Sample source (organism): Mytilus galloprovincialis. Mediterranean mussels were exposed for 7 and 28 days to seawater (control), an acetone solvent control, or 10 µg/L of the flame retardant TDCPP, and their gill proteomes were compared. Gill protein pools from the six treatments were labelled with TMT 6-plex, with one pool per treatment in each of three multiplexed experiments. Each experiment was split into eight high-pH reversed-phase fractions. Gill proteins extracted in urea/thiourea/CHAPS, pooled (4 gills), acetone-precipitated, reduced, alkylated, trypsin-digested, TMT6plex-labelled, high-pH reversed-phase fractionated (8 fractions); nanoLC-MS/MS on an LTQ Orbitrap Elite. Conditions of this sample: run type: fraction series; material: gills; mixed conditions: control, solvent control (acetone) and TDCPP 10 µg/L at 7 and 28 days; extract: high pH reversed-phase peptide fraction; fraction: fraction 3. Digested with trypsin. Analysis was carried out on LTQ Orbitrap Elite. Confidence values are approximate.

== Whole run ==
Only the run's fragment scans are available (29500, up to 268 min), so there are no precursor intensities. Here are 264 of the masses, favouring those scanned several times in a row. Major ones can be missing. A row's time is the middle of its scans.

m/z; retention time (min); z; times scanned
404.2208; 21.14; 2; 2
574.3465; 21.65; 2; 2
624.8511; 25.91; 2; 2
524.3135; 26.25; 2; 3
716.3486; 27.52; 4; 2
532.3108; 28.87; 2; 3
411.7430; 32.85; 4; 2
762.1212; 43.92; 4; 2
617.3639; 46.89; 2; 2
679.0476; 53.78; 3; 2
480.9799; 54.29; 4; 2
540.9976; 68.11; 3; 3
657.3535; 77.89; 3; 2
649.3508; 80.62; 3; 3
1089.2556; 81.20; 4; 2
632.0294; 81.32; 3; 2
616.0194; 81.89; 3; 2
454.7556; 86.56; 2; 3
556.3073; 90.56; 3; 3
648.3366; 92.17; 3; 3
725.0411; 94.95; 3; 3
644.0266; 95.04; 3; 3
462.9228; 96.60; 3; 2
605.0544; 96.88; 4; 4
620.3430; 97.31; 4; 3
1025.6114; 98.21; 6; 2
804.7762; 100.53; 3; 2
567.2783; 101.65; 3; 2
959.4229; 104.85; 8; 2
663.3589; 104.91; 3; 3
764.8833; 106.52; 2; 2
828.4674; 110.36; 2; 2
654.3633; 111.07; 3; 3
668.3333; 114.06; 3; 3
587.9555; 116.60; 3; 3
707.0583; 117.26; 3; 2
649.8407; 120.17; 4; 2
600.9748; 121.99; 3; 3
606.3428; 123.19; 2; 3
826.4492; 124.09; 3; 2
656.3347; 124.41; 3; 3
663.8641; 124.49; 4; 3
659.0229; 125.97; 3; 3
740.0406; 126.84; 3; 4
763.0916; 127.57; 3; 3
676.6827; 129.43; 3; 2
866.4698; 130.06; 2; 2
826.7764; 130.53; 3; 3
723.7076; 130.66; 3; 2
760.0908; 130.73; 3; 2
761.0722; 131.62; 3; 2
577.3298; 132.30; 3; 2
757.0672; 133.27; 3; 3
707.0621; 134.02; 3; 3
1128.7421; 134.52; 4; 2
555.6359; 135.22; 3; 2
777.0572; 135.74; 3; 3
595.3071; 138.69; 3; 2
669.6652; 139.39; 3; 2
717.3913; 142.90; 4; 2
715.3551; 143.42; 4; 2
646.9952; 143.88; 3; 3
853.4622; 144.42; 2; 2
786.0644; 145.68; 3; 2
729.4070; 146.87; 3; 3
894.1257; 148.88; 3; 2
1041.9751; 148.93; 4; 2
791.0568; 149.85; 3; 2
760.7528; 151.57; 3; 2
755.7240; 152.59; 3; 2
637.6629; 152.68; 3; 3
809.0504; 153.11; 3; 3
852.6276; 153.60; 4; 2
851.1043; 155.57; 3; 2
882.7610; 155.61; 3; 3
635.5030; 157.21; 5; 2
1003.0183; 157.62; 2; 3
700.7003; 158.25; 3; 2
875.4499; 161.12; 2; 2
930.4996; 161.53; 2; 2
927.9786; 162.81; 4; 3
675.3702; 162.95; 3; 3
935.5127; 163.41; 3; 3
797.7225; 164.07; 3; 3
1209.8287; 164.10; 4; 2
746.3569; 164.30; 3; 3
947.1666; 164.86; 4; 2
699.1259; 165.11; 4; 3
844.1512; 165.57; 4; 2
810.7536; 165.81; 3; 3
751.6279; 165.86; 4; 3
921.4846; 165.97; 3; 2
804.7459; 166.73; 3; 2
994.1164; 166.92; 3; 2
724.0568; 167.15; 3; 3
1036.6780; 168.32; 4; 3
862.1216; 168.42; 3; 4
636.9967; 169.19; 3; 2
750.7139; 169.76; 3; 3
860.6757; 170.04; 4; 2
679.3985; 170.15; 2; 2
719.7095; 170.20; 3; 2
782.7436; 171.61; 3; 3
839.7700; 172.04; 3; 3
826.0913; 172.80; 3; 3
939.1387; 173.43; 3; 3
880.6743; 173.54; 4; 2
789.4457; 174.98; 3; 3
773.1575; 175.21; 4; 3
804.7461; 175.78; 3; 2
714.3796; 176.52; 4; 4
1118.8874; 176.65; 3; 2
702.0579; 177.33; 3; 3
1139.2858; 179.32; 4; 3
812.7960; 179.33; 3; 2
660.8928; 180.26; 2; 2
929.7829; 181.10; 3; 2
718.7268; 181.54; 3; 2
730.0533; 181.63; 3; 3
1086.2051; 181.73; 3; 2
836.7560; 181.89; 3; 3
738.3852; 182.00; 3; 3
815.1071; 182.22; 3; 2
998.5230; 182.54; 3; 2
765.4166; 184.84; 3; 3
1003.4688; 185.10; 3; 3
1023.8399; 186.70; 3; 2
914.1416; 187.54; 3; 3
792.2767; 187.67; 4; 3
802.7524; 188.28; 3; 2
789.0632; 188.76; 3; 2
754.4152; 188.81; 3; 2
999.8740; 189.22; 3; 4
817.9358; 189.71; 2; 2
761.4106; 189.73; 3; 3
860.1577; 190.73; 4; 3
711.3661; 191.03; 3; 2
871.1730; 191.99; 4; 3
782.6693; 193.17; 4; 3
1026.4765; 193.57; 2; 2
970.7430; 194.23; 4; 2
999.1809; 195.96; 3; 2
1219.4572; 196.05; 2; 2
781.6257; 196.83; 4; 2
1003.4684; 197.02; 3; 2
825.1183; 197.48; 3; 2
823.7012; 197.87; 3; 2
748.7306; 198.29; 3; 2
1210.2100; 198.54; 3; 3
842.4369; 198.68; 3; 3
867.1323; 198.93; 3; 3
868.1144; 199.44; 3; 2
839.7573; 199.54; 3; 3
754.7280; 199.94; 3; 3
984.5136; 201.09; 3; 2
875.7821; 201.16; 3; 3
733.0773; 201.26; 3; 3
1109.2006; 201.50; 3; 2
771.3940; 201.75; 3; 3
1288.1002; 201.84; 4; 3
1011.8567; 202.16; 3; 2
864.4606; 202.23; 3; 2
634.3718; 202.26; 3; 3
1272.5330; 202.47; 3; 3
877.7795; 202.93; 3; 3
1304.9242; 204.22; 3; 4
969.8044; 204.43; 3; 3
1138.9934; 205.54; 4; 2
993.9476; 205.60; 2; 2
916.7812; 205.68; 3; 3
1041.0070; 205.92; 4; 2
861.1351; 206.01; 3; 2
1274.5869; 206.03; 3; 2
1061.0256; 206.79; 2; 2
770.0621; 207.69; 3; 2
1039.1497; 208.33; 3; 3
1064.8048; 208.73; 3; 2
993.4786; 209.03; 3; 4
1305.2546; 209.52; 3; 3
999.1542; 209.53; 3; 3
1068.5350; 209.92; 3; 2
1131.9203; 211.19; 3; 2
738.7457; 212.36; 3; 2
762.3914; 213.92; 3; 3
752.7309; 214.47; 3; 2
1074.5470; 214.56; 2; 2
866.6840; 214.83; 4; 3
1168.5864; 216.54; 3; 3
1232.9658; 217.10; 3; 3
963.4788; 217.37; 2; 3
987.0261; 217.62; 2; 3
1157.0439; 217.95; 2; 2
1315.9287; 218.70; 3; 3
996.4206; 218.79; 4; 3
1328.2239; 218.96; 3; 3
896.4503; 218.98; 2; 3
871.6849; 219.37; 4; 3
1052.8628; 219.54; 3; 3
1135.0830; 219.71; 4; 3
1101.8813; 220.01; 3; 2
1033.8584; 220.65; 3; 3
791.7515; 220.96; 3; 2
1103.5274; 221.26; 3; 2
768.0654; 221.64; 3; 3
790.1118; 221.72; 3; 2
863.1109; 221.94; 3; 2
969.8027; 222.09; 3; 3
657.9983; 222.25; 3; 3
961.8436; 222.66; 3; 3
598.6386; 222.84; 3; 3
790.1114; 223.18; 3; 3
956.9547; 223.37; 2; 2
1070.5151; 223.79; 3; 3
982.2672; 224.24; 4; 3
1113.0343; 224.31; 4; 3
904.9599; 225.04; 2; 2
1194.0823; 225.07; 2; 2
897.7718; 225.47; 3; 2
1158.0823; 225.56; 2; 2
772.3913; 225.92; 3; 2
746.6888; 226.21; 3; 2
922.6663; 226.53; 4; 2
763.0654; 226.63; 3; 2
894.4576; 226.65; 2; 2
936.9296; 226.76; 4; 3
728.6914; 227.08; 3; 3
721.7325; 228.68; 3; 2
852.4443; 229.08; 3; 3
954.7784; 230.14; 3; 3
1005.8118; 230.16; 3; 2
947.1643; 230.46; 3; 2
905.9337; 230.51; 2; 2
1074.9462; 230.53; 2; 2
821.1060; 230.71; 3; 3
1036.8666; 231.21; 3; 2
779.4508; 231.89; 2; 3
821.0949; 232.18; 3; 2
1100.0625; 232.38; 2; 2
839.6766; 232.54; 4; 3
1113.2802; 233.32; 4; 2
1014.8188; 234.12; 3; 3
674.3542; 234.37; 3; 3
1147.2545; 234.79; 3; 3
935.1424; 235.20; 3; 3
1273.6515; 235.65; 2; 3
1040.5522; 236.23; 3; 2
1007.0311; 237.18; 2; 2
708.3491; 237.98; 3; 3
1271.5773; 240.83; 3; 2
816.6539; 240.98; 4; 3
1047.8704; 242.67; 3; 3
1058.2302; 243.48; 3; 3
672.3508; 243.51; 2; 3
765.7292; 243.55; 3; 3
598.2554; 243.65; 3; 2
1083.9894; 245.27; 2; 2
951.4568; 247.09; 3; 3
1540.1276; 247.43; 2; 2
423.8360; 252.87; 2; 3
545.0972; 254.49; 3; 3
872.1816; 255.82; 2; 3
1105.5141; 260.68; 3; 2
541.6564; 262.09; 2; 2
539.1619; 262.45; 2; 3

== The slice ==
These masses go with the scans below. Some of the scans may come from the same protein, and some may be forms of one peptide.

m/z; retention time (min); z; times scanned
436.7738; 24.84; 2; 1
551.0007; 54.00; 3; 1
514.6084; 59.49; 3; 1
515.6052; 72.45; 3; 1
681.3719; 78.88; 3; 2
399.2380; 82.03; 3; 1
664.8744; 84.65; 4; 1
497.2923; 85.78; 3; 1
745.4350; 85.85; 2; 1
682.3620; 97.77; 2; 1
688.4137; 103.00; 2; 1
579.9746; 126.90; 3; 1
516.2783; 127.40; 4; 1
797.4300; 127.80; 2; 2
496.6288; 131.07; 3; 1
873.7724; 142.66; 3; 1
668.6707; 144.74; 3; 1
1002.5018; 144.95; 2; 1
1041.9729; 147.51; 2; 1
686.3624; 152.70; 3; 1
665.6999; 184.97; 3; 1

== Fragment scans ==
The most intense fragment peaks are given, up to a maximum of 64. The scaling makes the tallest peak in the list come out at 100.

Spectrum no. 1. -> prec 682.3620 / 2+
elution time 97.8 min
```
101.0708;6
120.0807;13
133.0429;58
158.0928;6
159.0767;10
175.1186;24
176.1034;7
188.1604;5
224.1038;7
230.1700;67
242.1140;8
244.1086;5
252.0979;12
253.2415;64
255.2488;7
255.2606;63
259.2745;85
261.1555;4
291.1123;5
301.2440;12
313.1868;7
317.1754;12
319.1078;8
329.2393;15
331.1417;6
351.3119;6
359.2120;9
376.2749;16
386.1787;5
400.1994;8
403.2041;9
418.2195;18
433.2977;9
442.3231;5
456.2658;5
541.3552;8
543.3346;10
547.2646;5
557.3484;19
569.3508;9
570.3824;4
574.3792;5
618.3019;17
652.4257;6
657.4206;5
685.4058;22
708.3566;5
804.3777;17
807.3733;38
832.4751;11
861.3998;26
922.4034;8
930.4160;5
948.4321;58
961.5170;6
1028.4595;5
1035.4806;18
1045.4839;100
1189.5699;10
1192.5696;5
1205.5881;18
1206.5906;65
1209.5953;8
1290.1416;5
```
Peptide: (tmt)-VIDQFENNR
Confidence in the match: confident
Protein: Fas-associated protein with death domain (W5XUA9)
Identified fragments:
m/z 101.0708: immonium Q
m/z 120.0807: immonium F
m/z 158.0928: y1-NH3
m/z 175.1186: y1
m/z 230.1700: tag ion
m/z 301.2440: a1
m/z 329.2393: b1
m/z 386.1787: y3-NH3
m/z 403.2041: y3
m/z 442.3231: b2
m/z 557.3484: b3
m/z 685.4058: b4
m/z 807.3733: y6
m/z 832.4751: b5
m/z 922.4034: y7
m/z 961.5170: b6
m/z 1035.4806: y8

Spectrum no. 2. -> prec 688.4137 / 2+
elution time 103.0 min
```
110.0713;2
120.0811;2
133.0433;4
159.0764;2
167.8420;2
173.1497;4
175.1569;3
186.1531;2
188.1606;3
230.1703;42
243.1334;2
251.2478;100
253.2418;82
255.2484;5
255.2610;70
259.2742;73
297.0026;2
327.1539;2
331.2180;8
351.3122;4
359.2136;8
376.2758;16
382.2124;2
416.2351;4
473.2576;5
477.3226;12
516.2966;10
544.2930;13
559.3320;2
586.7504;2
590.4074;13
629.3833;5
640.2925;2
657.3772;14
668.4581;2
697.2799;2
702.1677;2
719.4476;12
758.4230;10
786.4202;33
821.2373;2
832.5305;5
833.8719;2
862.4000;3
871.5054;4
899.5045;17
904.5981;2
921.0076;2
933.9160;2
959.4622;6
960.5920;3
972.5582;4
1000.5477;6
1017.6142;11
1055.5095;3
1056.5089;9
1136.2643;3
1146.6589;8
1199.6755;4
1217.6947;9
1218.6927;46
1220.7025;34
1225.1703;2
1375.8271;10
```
Peptide: (tmt)-EGGALELTK(tmt)
Confidence in the match: confident
Protein: Solute carrier family 25 (Mitochondrial phosphate transporter), member 3 (MGAL_10B006256, A0A8B6FIW7)
Identified fragments:
m/z 230.1703: tag ion
m/z 331.2180: a1
m/z 359.2136: b1
m/z 376.2758: y1
m/z 416.2351: b2
m/z 473.2576: b3
m/z 477.3226: y2
m/z 516.2966: a4
m/z 544.2930: b4
m/z 590.4074: y3
m/z 629.3833: a5
m/z 657.3772: b5
m/z 719.4476: y4
m/z 758.4230: a6
m/z 786.4202: b6
m/z 832.5305: y5
m/z 871.5054: a7
m/z 899.5045: b7
m/z 960.5920: y7
m/z 972.5582: a8
m/z 1000.5477: b8
m/z 1017.6142: y8
m/z 1375.8271: precursor

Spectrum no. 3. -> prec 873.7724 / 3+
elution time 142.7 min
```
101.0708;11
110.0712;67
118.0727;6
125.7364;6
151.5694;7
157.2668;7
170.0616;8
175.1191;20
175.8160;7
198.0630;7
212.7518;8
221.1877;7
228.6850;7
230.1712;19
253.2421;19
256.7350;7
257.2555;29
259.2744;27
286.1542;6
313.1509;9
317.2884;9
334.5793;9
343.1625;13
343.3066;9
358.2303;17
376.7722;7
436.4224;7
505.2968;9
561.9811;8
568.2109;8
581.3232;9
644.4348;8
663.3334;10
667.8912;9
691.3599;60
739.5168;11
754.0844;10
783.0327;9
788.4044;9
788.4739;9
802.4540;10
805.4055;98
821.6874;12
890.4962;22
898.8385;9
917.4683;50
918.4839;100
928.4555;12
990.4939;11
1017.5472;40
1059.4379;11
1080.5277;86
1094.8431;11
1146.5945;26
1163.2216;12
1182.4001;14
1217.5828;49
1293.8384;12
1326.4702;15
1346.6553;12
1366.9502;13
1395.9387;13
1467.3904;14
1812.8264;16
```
Peptide: (tmt)-QFADNLVEQQHYAVNEITDR
Confidence in the match: confident
Protein: Spectrin beta (MGAL_10B013997, A0A8B6ERW8)
Identified fragments:
m/z 101.0708: immonium Q
m/z 110.0712: immonium H
m/z 175.1191: y1
m/z 230.1712: tag ion
m/z 343.1625: int(DNL)
m/z 358.2303: b1
m/z 505.2968: b2
m/z 691.3599: b4
m/z 805.4055: b5
m/z 890.4962: a6
m/z 917.4683: y8
m/z 918.4839: b6
m/z 928.4555: b14-NH3 2+
m/z 1017.5472: b7
m/z 1080.5277: y9
m/z 1146.5945: b8
m/z 1217.5828: y10

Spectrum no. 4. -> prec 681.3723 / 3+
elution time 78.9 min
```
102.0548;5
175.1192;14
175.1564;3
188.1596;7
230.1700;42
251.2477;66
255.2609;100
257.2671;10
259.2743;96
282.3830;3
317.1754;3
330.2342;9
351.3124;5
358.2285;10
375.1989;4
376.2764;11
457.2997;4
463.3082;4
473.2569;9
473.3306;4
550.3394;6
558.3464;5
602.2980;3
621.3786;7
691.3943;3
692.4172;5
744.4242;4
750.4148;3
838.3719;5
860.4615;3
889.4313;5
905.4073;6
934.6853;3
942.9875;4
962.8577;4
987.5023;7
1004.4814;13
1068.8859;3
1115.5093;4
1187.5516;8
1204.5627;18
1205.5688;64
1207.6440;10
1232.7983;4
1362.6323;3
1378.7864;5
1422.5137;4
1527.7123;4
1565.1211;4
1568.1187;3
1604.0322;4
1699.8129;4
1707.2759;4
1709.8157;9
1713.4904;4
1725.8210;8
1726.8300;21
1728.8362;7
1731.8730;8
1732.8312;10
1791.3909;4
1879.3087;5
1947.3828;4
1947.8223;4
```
Peptide: (tmt)-QDEGK(tmt)FEEASSK(tmt)
Confidence in the match: probable
Protein: Uncharacterized protein (MGAL_10B005827, A0A8B6F6R8)
Identified fragments:
m/z 102.0548: immonium E
m/z 230.1700: tag ion
m/z 330.2342: a1
m/z 358.2285: b1
m/z 376.2764: y1
m/z 463.3082: y2
m/z 473.2569: b2
m/z 550.3394: y3
m/z 602.2980: b3
m/z 621.3786: y4
m/z 750.4148: y5

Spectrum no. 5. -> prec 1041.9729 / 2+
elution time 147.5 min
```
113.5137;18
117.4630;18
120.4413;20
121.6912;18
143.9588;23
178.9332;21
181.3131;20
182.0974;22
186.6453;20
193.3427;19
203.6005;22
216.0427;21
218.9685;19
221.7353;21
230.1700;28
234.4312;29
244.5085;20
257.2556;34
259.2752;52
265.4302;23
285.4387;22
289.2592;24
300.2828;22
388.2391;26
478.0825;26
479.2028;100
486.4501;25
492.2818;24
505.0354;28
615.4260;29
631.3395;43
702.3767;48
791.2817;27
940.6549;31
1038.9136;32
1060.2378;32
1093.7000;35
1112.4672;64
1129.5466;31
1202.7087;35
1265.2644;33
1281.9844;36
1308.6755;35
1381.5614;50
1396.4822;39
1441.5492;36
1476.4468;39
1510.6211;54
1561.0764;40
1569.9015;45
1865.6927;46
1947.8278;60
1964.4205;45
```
Peptide: (tmt)-GTWGAPGDELFEDGSC(cam)R
Confidence in the match: probable
Protein: Programmed cell death protein 4 (MGAL_10B022127, A0A8B6GZ77)
Identified fragments:
m/z 230.1700: tag ion
m/z 388.2391: b2
m/z 479.2028: y4
m/z 631.3395: b4
m/z 702.3767: b5
m/z 1112.4672: y9
m/z 1381.5614: y12

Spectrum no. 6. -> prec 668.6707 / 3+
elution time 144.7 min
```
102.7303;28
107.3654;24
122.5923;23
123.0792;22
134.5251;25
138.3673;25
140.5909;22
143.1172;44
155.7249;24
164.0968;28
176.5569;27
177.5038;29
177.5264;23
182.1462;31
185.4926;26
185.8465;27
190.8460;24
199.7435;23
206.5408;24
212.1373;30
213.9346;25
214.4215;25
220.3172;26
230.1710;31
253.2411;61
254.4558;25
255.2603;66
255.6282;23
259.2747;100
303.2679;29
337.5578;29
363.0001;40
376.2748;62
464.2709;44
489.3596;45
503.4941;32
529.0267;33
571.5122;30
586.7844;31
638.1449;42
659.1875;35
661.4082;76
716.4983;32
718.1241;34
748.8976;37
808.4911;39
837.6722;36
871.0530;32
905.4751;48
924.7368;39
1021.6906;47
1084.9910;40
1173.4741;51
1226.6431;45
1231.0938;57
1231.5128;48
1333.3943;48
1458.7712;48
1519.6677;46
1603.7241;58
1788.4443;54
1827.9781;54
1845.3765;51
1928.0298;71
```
Peptide: (tmt)-SFYDSNDDGIGDLK(tmt)
Confidence in the match: probable
Protein: Solute carrier family 3 (Neutral and basic amino acid transporter), member 1 (MGAL_10B058189, A0A8B6GU17)
Identified fragments:
m/z 230.1710: tag ion
m/z 376.2748: y1
m/z 464.2709: b2
m/z 489.3596: y2
m/z 661.4082: y4

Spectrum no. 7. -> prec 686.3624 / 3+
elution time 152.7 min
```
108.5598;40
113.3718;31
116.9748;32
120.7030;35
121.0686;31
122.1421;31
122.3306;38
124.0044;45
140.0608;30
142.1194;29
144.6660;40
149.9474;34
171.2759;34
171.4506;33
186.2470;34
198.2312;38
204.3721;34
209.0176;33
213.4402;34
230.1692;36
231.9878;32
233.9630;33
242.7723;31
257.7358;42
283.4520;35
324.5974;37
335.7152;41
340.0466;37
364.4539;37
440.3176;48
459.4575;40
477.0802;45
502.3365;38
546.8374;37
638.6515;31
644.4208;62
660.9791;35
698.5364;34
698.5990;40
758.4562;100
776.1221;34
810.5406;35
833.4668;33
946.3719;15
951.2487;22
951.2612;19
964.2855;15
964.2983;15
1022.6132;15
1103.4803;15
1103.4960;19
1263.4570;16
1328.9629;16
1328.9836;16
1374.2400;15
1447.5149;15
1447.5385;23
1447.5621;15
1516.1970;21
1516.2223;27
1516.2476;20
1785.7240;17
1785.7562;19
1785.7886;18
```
Peptide: (tmt)-TSLINPVNVIQDDDER
Confidence in the match: unlikely
Protein: Integrin alpha 9 (MGAL_10B013679, A0A8B6HJY6), if the peptide is right
Identified fragments:
m/z 230.1692: tag ion
m/z 644.4208: b4
m/z 758.4562: b5
m/z 1103.4960: y9

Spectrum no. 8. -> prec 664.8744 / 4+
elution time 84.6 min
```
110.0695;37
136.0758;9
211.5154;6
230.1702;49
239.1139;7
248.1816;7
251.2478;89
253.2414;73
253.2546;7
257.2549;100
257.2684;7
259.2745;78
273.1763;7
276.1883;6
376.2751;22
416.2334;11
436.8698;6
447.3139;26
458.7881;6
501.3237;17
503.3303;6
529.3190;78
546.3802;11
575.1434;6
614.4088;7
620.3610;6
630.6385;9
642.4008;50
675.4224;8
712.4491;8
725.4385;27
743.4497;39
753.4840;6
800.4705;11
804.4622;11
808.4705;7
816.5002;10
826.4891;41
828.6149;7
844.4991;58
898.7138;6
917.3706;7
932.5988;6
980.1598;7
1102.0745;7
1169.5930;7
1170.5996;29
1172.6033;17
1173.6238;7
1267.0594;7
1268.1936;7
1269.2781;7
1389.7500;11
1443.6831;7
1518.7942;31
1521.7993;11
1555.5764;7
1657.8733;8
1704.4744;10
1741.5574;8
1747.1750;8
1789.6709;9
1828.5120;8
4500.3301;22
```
Peptide: (tmt)-EGIITTHEQEQK(tmt)EEVAK(tmt)
Confidence in the match: confident
Protein: TNF receptor-associated protein 1 (MGAL_10B034574, A0A8B6D8J9)
Identified fragments:
m/z 110.0695: immonium H
m/z 230.1702: tag ion
m/z 376.2751: y1
m/z 416.2334: b2
m/z 447.3139: y2
m/z 501.3237: a3
m/z 529.3190: b3
m/z 546.3802: y3
m/z 614.4088: a4
m/z 642.4008: b4
m/z 675.4224: y4
m/z 725.4385: b5-H2O
m/z 743.4497: b5
m/z 804.4622: y5
m/z 816.5002: a6
m/z 826.4891: b6-H2O
m/z 844.4991: b6

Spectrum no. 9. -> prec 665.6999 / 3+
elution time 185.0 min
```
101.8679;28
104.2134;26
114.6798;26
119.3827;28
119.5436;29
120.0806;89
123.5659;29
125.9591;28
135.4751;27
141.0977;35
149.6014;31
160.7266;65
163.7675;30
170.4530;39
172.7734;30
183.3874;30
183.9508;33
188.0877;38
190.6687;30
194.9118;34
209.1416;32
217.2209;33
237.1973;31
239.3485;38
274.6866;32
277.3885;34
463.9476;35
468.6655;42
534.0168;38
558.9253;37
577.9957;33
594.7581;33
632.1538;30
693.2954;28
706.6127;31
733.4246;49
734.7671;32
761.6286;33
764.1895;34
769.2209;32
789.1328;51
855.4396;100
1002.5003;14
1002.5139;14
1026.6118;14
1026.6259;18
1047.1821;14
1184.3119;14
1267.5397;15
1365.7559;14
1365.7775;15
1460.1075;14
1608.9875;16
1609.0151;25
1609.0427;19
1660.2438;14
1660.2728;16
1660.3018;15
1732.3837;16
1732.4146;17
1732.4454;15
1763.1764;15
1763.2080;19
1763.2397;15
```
Peptide: (tmt)-QVPDADFFIEEVK(tmt)
Confidence in the match: probable
Protein: Integrin alpha 9 (MGAL_10B013679, A0A8B6HJY6)
Identified fragments:
m/z 120.0806: immonium F
m/z 733.4246: y4
m/z 855.4396: b6
m/z 1002.5139: b7

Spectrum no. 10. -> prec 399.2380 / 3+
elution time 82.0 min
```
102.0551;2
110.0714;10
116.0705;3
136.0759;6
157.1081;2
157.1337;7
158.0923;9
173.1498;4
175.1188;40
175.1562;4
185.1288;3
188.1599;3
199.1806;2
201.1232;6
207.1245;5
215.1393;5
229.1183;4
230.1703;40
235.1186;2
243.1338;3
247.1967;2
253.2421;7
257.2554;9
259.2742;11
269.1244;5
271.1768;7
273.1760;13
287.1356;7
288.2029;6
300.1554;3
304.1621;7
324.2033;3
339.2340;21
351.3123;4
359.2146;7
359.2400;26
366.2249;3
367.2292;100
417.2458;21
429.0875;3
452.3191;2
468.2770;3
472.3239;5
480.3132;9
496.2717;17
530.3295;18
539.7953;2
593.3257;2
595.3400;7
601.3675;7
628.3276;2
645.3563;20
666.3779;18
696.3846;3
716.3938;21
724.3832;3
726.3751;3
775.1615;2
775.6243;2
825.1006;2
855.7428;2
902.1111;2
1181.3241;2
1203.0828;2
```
Peptide: (tmt)-HLDEIALR
Confidence in the match: confident
Protein: Integrin alpha 9 (MGAL_10B013679, A0A8B6HJY6)
Identified fragments:
m/z 102.0551: immonium E
m/z 110.0714: immonium H
m/z 157.1081: y1-H2O
m/z 157.1337: int(IA-CO)
m/z 158.0923: y1-NH3
m/z 175.1188: y1
m/z 185.1288: int(IA)
m/z 201.1232: int(LD-CO)
m/z 215.1393: int(EI-CO)
m/z 229.1183: int(LD)
m/z 230.1703: tag ion
m/z 243.1338: int(EI)
m/z 271.1768: y2-NH3
m/z 288.2029: y2
m/z 339.2340: a1
m/z 359.2400: y3
m/z 367.2292: b1
m/z 452.3191: a2
m/z 472.3239: y4
m/z 480.3132: b2
m/z 595.3400: b3
m/z 601.3675: y5
m/z 696.3846: a4
m/z 716.3938: y6
m/z 724.3832: b4

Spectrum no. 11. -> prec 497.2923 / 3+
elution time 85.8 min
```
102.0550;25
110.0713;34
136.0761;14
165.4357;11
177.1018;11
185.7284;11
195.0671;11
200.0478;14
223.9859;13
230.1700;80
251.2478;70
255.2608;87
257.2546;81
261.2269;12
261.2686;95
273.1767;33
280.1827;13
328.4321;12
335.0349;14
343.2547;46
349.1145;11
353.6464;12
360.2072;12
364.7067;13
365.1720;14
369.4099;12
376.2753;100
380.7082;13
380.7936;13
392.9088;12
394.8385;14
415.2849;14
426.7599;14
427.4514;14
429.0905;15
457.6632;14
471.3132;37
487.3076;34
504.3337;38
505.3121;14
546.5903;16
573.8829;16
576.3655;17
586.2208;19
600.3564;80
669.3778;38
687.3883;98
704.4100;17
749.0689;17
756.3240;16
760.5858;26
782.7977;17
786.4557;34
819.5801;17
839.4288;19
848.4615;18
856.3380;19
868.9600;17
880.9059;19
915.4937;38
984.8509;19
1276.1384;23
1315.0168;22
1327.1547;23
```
Peptide: (tmt)-LQESVEAQK(tmt)
Confidence in the match: confident
Protein: Spectrin beta (MGAL_10B013997, A0A8B6ERW8)
Identified fragments:
m/z 102.0550: immonium E
m/z 230.1700: tag ion
m/z 343.2547: b1
m/z 376.2753: y1
m/z 471.3132: b2
m/z 487.3076: y2-NH3
m/z 504.3337: y2
m/z 600.3564: b3
m/z 669.3778: b4-H2O
m/z 687.3883: b4
m/z 704.4100: y4
m/z 786.4557: b5
m/z 915.4937: b6

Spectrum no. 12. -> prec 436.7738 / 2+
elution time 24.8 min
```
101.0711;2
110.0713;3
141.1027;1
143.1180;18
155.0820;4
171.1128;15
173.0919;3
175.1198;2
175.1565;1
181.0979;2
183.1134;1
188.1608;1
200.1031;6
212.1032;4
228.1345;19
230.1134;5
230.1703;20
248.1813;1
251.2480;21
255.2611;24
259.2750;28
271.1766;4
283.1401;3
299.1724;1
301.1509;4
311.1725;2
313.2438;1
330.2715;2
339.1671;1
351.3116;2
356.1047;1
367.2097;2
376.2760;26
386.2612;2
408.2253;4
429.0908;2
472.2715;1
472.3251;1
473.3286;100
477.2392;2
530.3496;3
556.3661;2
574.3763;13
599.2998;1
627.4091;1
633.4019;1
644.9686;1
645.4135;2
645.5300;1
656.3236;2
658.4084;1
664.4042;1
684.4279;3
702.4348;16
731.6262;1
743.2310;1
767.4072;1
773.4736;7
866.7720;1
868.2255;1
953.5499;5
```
Peptide: VAGATPK(tmt)
Confidence in the match: confident
Protein: Kynurenine---oxoglutarate transaminase / cysteine-S-conjugate beta-lyase / glutamine (MGAL_10B066677, A0A8B6CIR3)
Identified fragments:
m/z 143.1180: a2
m/z 155.0820: int(AT-H2O)
m/z 171.1128: b2
m/z 173.0919: int(AT)
m/z 200.1031: int(AGA)
m/z 212.1032: int(GAT-H2O)
m/z 228.1345: b3
m/z 230.1134: int(GAT)
m/z 230.1703: tag ion
m/z 271.1766: a4
m/z 299.1724: b4
m/z 301.1509: int(AGAT)
m/z 376.2760: y1
m/z 473.3286: y2
m/z 556.3661: y3-H2O
m/z 574.3763: y3
m/z 627.4091: y4-H2O
m/z 645.4135: y4
m/z 684.4279: y5-H2O
m/z 702.4348: y5
m/z 773.4736: y6

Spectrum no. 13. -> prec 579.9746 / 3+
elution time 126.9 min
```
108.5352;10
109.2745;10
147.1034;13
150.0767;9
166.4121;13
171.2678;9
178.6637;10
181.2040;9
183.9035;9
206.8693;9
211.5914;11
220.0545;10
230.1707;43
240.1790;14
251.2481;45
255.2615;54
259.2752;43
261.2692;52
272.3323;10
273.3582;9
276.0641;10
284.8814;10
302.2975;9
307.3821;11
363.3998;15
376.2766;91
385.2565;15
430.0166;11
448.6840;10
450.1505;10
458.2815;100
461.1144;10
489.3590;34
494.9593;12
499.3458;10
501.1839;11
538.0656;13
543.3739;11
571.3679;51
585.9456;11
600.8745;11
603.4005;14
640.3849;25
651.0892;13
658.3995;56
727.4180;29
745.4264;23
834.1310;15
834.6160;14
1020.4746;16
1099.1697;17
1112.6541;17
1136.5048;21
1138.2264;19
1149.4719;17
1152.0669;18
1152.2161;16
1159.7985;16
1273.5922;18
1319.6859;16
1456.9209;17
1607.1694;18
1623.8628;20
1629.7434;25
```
Peptide: (tmt)-LDLSSC(cam)DDNLK(tmt)
Confidence in the match: confident
Protein: phosphatidylinositol-3,4,5-trisphosphate 5-phosphatase (MGAL_10B061752, A0A8B6HDW2)
Identified fragments:
m/z 230.1707: tag ion
m/z 376.2766: y1
m/z 458.2815: b2
m/z 489.3590: y2
m/z 543.3739: a3
m/z 571.3679: b3
m/z 603.4005: y3
m/z 640.3849: b4-H2O
m/z 658.3995: b4
m/z 727.4180: b5-H2O
m/z 745.4264: b5
m/z 1020.4746: b7

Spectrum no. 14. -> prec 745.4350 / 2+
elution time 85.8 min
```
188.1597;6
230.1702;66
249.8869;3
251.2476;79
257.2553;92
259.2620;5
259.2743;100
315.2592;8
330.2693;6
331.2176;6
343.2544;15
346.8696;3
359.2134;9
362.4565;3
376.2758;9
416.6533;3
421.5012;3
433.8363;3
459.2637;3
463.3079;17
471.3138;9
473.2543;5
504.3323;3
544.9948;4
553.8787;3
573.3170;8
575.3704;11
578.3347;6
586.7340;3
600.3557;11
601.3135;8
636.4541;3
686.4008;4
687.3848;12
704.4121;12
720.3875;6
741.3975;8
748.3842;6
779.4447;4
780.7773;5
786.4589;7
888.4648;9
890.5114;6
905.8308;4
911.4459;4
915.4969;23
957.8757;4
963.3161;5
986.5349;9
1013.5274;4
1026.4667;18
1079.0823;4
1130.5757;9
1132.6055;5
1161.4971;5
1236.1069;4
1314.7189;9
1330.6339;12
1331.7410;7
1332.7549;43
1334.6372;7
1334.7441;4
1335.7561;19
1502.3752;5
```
Same neutral mass as scan 11, at another charge and at about the same time. Shared peaks include that scan's b2, b3, b4, b5, b6, y1, y2 and y4.
Peptide: (tmt)-LQESVEAQK(tmt)
Confidence in the match: confident
Protein: Spectrin beta (MGAL_10B013997, A0A8B6ERW8)
Identified fragments:
m/z 230.1702: tag ion
m/z 315.2592: a1
m/z 343.2544: b1
m/z 376.2758: y1
m/z 471.3138: b2
m/z 504.3323: y2
m/z 575.3704: y3
m/z 600.3557: b3
m/z 686.4008: y4-H2O
m/z 687.3848: b4
m/z 704.4121: y4
m/z 786.4589: b5
m/z 890.5114: y6
m/z 915.4969: b6
m/z 986.5349: b7
m/z 1130.5757: y8-NH3
Probable second peptide in the scan: (tmt)-ENQFYDSK(tmt)/2 at m/z 744.89, with y2 463.3079, b2 473.2543, y3 578.3347, b3 601.3135, y4 741.3975, b4 748.3842, y5 888.4648, b5 911.4459, b6 1026.4667

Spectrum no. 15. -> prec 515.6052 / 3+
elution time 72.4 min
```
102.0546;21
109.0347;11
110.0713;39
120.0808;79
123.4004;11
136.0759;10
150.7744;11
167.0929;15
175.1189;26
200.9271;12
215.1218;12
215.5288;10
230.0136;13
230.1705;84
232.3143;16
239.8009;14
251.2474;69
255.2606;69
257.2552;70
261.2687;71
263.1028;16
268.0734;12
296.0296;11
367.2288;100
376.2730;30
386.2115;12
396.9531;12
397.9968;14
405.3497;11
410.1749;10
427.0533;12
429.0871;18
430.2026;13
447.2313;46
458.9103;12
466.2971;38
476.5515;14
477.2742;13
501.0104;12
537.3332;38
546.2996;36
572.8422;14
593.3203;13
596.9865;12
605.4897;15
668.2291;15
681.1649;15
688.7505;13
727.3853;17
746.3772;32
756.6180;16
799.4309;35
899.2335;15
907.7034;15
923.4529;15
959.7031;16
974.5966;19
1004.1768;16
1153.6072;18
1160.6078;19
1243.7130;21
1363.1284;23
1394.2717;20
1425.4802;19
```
Peptide: (tmt)-HVAFDAEVSANR
Confidence in the match: confident
Protein: Spectrin beta (MGAL_10B013997, A0A8B6ERW8)
Identified fragments:
m/z 102.0546: immonium E
m/z 110.0713: immonium H
m/z 120.0808: immonium F
m/z 175.1189: y1
m/z 230.1705: tag ion
m/z 367.2288: b1
m/z 430.2026: y4-NH3
m/z 447.2313: y4
m/z 466.2971: b2
m/z 537.3332: b3
m/z 546.2996: y5
m/z 746.3772: y7
m/z 799.4309: b5

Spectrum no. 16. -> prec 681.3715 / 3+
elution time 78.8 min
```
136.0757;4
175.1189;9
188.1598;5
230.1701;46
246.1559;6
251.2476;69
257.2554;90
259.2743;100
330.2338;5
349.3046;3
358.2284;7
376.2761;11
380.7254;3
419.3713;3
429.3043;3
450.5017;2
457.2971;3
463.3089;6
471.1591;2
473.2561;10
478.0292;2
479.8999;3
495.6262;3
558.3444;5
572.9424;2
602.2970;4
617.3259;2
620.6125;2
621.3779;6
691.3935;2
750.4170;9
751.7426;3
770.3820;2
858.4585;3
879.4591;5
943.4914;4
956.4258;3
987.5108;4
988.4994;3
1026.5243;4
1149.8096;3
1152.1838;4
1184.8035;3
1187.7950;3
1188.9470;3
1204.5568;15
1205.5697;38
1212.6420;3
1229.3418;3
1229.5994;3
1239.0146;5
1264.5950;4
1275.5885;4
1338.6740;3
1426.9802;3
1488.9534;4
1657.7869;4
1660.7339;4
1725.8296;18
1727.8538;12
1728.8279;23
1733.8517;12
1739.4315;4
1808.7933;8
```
The same precursor as scan 4 and at about the same time. The peaks in common include scan 4's b1, b2, b3, y1, y2, y4 and y5.
Peptide: (tmt)-QDEGK(tmt)FEEASSK(tmt)
Confidence in the match: probable
Protein: Uncharacterized protein (MGAL_10B005827, A0A8B6F6R8)
Identified fragments:
m/z 230.1701: tag ion
m/z 330.2338: a1
m/z 358.2284: b1
m/z 376.2761: y1
m/z 463.3089: y2
m/z 473.2561: b2
m/z 602.2970: b3
m/z 621.3779: y4
m/z 750.4170: y5
m/z 879.4591: y6
m/z 1026.5243: y7

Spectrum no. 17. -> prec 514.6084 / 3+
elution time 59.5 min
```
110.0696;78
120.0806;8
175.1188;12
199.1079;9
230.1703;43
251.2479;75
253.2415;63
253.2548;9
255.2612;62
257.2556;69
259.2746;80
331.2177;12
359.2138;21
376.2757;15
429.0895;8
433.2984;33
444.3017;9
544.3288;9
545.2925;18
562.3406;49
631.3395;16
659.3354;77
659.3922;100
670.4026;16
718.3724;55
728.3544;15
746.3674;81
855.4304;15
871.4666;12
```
Peptide: (tmt)-EWNSHPEGK(tmt)
Confidence in the match: confident
Protein: EF-hand domain-containing protein (MGAL_10B057495, A0A8B6G050)
Identified fragments:
m/z 110.0696: immonium H
m/z 230.1703: tag ion
m/z 331.2177: a1
m/z 359.2138: b1
m/z 376.2757: y1
m/z 433.2984: y2
m/z 544.3288: y3-H2O
m/z 545.2925: b2
m/z 562.3406: y3
m/z 631.3395: a3
m/z 659.3354: b3
m/z 659.3922: y4
m/z 718.3724: a4
m/z 728.3544: b4-H2O
m/z 746.3674: b4

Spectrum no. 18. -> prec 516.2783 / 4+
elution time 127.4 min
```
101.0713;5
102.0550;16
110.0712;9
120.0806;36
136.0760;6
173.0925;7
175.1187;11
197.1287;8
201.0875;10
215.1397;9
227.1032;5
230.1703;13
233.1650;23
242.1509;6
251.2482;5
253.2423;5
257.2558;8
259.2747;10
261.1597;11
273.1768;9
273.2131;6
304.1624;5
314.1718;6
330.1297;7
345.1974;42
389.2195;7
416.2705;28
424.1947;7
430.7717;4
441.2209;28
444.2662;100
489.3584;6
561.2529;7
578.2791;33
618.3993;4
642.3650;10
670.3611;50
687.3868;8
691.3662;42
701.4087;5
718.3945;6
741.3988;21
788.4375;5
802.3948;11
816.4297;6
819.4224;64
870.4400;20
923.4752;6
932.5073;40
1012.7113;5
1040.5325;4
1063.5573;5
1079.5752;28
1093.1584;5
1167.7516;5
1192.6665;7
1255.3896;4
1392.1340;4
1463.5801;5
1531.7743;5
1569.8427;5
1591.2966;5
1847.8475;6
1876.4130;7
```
Peptide: (tmt)-DVPEAEIFLQLHHER
Confidence in the match: confident
Protein: Spectrin beta (MGAL_10B013997, A0A8B6ERW8)
Identified fragments:
m/z 101.0713: immonium Q
m/z 102.0550: immonium E
m/z 110.0712: immonium H
m/z 120.0806: immonium F
m/z 173.0925: int(EA-CO)
m/z 175.1187: y1
m/z 197.1287: int(VP)
m/z 201.0875: int(EA)
m/z 227.1032: int(PE)
m/z 230.1703: tag ion
m/z 233.1650: int(IF-CO)
m/z 242.1509: int(LQ)
m/z 261.1597: int(IF)
m/z 304.1624: y2
m/z 314.1718: int(AEI)
m/z 330.1297: int(EAE)
m/z 345.1974: b1
m/z 389.2195: int(FLQ)
m/z 416.2705: a2
m/z 424.1947: y3-NH3
m/z 441.2209: y3
m/z 444.2662: b2
m/z 561.2529: y4-NH3
m/z 578.2791: y4
m/z 642.3650: a4
m/z 670.3611: b4
m/z 691.3662: y5
m/z 741.3988: b5
m/z 802.3948: y6-NH3
m/z 819.4224: y6
m/z 870.4400: b6
m/z 932.5073: y7
m/z 1079.5752: y8
m/z 1192.6665: y9

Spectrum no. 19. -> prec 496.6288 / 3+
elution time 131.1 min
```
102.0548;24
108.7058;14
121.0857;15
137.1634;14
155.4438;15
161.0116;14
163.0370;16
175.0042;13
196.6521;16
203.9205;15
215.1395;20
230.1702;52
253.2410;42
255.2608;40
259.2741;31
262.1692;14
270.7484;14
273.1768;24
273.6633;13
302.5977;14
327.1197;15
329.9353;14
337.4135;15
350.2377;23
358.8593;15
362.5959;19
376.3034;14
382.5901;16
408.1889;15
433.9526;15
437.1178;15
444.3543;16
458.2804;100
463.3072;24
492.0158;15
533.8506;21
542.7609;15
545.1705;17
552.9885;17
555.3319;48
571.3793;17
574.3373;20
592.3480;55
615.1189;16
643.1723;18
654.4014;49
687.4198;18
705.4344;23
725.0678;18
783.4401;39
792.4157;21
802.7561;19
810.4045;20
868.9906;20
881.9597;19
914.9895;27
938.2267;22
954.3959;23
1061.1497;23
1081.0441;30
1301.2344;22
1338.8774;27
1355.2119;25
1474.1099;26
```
Peptide: (tmt)-LDPVELESK(tmt)
Confidence in the match: confident
Protein: Kynurenine---oxoglutarate transaminase / cysteine-S-conjugate beta-lyase / glutamine (MGAL_10B066677, A0A8B6CIR3)
Identified fragments:
m/z 102.0548: immonium E
m/z 230.1702: tag ion
m/z 458.2804: b2
m/z 463.3072: y2
m/z 555.3319: b3
m/z 574.3373: y3-H2O
m/z 592.3480: y3
m/z 654.4014: b4
m/z 687.4198: y4-H2O
m/z 705.4344: y4
m/z 783.4401: b5

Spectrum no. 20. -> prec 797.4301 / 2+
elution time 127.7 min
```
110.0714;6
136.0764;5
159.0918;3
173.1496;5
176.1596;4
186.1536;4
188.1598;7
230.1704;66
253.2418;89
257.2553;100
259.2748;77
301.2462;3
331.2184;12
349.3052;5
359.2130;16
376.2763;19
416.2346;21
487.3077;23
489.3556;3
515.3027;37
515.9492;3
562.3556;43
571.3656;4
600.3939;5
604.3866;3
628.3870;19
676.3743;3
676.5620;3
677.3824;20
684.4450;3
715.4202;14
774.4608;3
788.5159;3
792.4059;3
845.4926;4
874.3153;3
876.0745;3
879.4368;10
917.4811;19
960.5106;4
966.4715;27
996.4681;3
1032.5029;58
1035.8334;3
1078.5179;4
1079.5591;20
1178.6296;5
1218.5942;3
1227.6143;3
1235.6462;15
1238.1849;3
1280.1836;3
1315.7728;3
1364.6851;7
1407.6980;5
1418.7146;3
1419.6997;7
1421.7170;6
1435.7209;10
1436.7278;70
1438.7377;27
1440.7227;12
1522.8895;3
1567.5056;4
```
Peptide: (tmt)-EGVLSSDDWK(tmt)
Confidence in the match: confident
Protein: Kynurenine---oxoglutarate transaminase / cysteine-S-conjugate beta-lyase / glutamine (MGAL_10B066677, A0A8B6CIR3)
Identified fragments:
m/z 159.0918: immonium W
m/z 230.1704: tag ion
m/z 331.2184: a1
m/z 359.2130: b1
m/z 376.2763: y1
m/z 416.2346: b2
m/z 487.3077: a3
m/z 515.3027: b3
m/z 562.3556: y2
m/z 600.3939: a4
m/z 628.3870: b4
m/z 677.3824: y3
m/z 715.4202: b5
m/z 792.4059: y4
m/z 879.4368: y5
m/z 917.4811: b7
m/z 966.4715: y6
m/z 1032.5029: b8
m/z 1079.5591: y7
m/z 1178.6296: y8
m/z 1218.5942: b9
m/z 1235.6462: y9

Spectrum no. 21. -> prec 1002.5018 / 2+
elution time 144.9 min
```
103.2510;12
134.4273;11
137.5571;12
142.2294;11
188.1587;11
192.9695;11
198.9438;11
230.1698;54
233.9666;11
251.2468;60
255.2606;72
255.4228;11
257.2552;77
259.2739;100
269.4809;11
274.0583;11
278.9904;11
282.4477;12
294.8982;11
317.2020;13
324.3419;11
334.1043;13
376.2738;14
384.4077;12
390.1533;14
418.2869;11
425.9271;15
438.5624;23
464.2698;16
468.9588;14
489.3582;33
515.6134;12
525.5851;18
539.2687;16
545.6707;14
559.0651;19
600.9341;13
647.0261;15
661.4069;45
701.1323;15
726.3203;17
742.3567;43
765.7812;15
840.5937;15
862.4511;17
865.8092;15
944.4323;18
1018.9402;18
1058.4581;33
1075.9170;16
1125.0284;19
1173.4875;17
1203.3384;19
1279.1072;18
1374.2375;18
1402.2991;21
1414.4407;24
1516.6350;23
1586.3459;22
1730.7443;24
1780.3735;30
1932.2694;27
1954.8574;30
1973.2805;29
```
Same neutral mass as scan 6, at another charge and at about the same time. The peaks in common include scan 6's b2, y1, y2 and y4.
Peptide: (tmt)-SFYDSNDDGIGDLK(tmt)
Confidence in the match: confident
Protein: Solute carrier family 3 (Neutral and basic amino acid transporter), member 1 (MGAL_10B058189, A0A8B6GU17)
Identified fragments:
m/z 230.1698: tag ion
m/z 317.2020: b1
m/z 376.2738: y1
m/z 464.2698: b2
m/z 489.3582: y2
m/z 661.4069: y4
m/z 742.3567: b4
m/z 1058.4581: b7
m/z 1173.4875: b8

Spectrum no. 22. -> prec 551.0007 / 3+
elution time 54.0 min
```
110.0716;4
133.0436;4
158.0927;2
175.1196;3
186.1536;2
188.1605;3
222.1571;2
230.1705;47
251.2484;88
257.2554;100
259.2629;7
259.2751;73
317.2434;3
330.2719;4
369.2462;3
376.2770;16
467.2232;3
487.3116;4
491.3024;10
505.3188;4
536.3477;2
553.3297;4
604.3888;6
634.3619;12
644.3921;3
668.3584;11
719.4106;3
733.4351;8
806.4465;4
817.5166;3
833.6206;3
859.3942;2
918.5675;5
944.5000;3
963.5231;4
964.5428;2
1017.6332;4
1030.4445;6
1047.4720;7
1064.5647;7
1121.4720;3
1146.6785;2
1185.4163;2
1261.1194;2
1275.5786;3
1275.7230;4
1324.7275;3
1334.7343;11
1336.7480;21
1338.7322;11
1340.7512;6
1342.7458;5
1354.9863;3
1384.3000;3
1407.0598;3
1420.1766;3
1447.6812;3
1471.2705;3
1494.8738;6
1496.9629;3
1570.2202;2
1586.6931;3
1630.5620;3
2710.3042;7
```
Peptide: (tmt)-K(tmt)TETVEEK(tmt)
Confidence in the match: probable
Protein: Uncharacterized protein (MGAL_10B005827, A0A8B6F6R8)
Identified fragments:
m/z 230.1705: tag ion
m/z 376.2770: y1
m/z 487.3116: y2-H2O
m/z 505.3188: y2
m/z 634.3619: y3
m/z 733.4351: y4
m/z 817.5166: b3
m/z 918.5675: b4
m/z 963.5231: y6
m/z 1017.6332: b5
m/z 1064.5647: y7
m/z 1146.6785: b6
m/z 1275.7230: b7

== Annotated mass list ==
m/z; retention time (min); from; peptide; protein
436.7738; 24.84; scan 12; VAGATPK(tmt); Kynurenine---oxoglutarate transaminase / cysteine-S-conjugate beta-lyase / glutamine (A0A8B6CIR3)
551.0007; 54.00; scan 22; (tmt)-K(tmt)TETVEEK(tmt); Uncharacterized protein (A0A8B6F6R8)
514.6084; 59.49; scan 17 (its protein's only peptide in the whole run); (tmt)-EWNSHPEGK(tmt); EF-hand domain-containing protein (A0A8B6G050) (rests on one peptide)
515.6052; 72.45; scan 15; (tmt)-HVAFDAEVSANR; Spectrin beta (A0A8B6ERW8)
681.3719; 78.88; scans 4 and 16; (tmt)-QDEGK(tmt)FEEASSK(tmt); Uncharacterized protein (A0A8B6F6R8)
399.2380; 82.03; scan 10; (tmt)-HLDEIALR; Integrin alpha 9 (A0A8B6HJY6)
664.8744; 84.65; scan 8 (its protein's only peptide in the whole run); (tmt)-EGIITTHEQEQK(tmt)EEVAK(tmt); TNF receptor-associated protein 1 (A0A8B6D8J9) (rests on one peptide)
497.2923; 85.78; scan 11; (tmt)-LQESVEAQK(tmt); Spectrin beta (A0A8B6ERW8)
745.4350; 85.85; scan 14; (tmt)-LQESVEAQK(tmt); Spectrin beta (A0A8B6ERW8)
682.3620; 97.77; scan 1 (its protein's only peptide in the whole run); (tmt)-VIDQFENNR; Fas-associated protein with death domain (W5XUA9) (rests on one peptide)
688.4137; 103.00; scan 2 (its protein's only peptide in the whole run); (tmt)-EGGALELTK(tmt); Solute carrier family 25 (Mitochondrial phosphate transporter), member 3 (A0A8B6FIW7) (rests on one peptide)
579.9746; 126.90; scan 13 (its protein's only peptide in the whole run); (tmt)-LDLSSC(cam)DDNLK(tmt); phosphatidylinositol-3,4,5-trisphosphate 5-phosphatase (A0A8B6HDW2) (rests on one peptide)
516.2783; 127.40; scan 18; (tmt)-DVPEAEIFLQLHHER; Spectrin beta (A0A8B6ERW8)
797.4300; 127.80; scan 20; (tmt)-EGVLSSDDWK(tmt); Kynurenine---oxoglutarate transaminase / cysteine-S-conjugate beta-lyase / glutamine (A0A8B6CIR3)
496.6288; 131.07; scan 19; (tmt)-LDPVELESK(tmt); Kynurenine---oxoglutarate transaminase / cysteine-S-conjugate beta-lyase / glutamine (A0A8B6CIR3)
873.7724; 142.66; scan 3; (tmt)-QFADNLVEQQHYAVNEITDR; Spectrin beta (A0A8B6ERW8)
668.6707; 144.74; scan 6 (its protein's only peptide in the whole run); (tmt)-SFYDSNDDGIGDLK(tmt); Solute carrier family 3 (Neutral and basic amino acid transporter), member 1 (A0A8B6GU17) (rests on one peptide)
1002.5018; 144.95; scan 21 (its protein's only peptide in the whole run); (tmt)-SFYDSNDDGIGDLK(tmt); Solute carrier family 3 (Neutral and basic amino acid transporter), member 1 (A0A8B6GU17) (rests on one peptide)
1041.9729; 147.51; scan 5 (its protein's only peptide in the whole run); (tmt)-GTWGAPGDELFEDGSC(cam)R; Programmed cell death protein 4 (A0A8B6GZ77) (rests on one peptide)
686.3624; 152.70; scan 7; (tmt)-TSLINPVNVIQDDDER (only a guess); Integrin alpha 9 (A0A8B6HJY6), if the peptide is right
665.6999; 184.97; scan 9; (tmt)-QVPDADFFIEEVK(tmt); Integrin alpha 9 (A0A8B6HJY6)

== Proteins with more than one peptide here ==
- Scans 3, 11, 14, 15 and 18: 4 peptides of Spectrin beta (MGAL_10B013997, A0A8B6ERW8). These scans cover residues 740-754, 876-895, 962-973 and 1234-1242 of its 1383 residues.
- Scans 4, 16 and 22: 2 peptides of Uncharacterized protein (MGAL_10B005827, A0A8B6F6R8). These scans cover residues 141-148 and 210-221 of its 471 residues.
- Scans 9 and 10: 2 peptides of Integrin alpha 9 (MGAL_10B013679, A0A8B6HJY6). These scans cover residues 620-632 and 916-923 of its 968 residues. Scan 7 may belong here too.
- Scans 12, 19 and 20: 3 peptides of Kynurenine---oxoglutarate transaminase / cysteine-S-conjugate beta-lyase / glutamine (MGAL_10B066677, A0A8B6CIR3). These scans cover residues 212-218 and 228-246 of its 496 residues.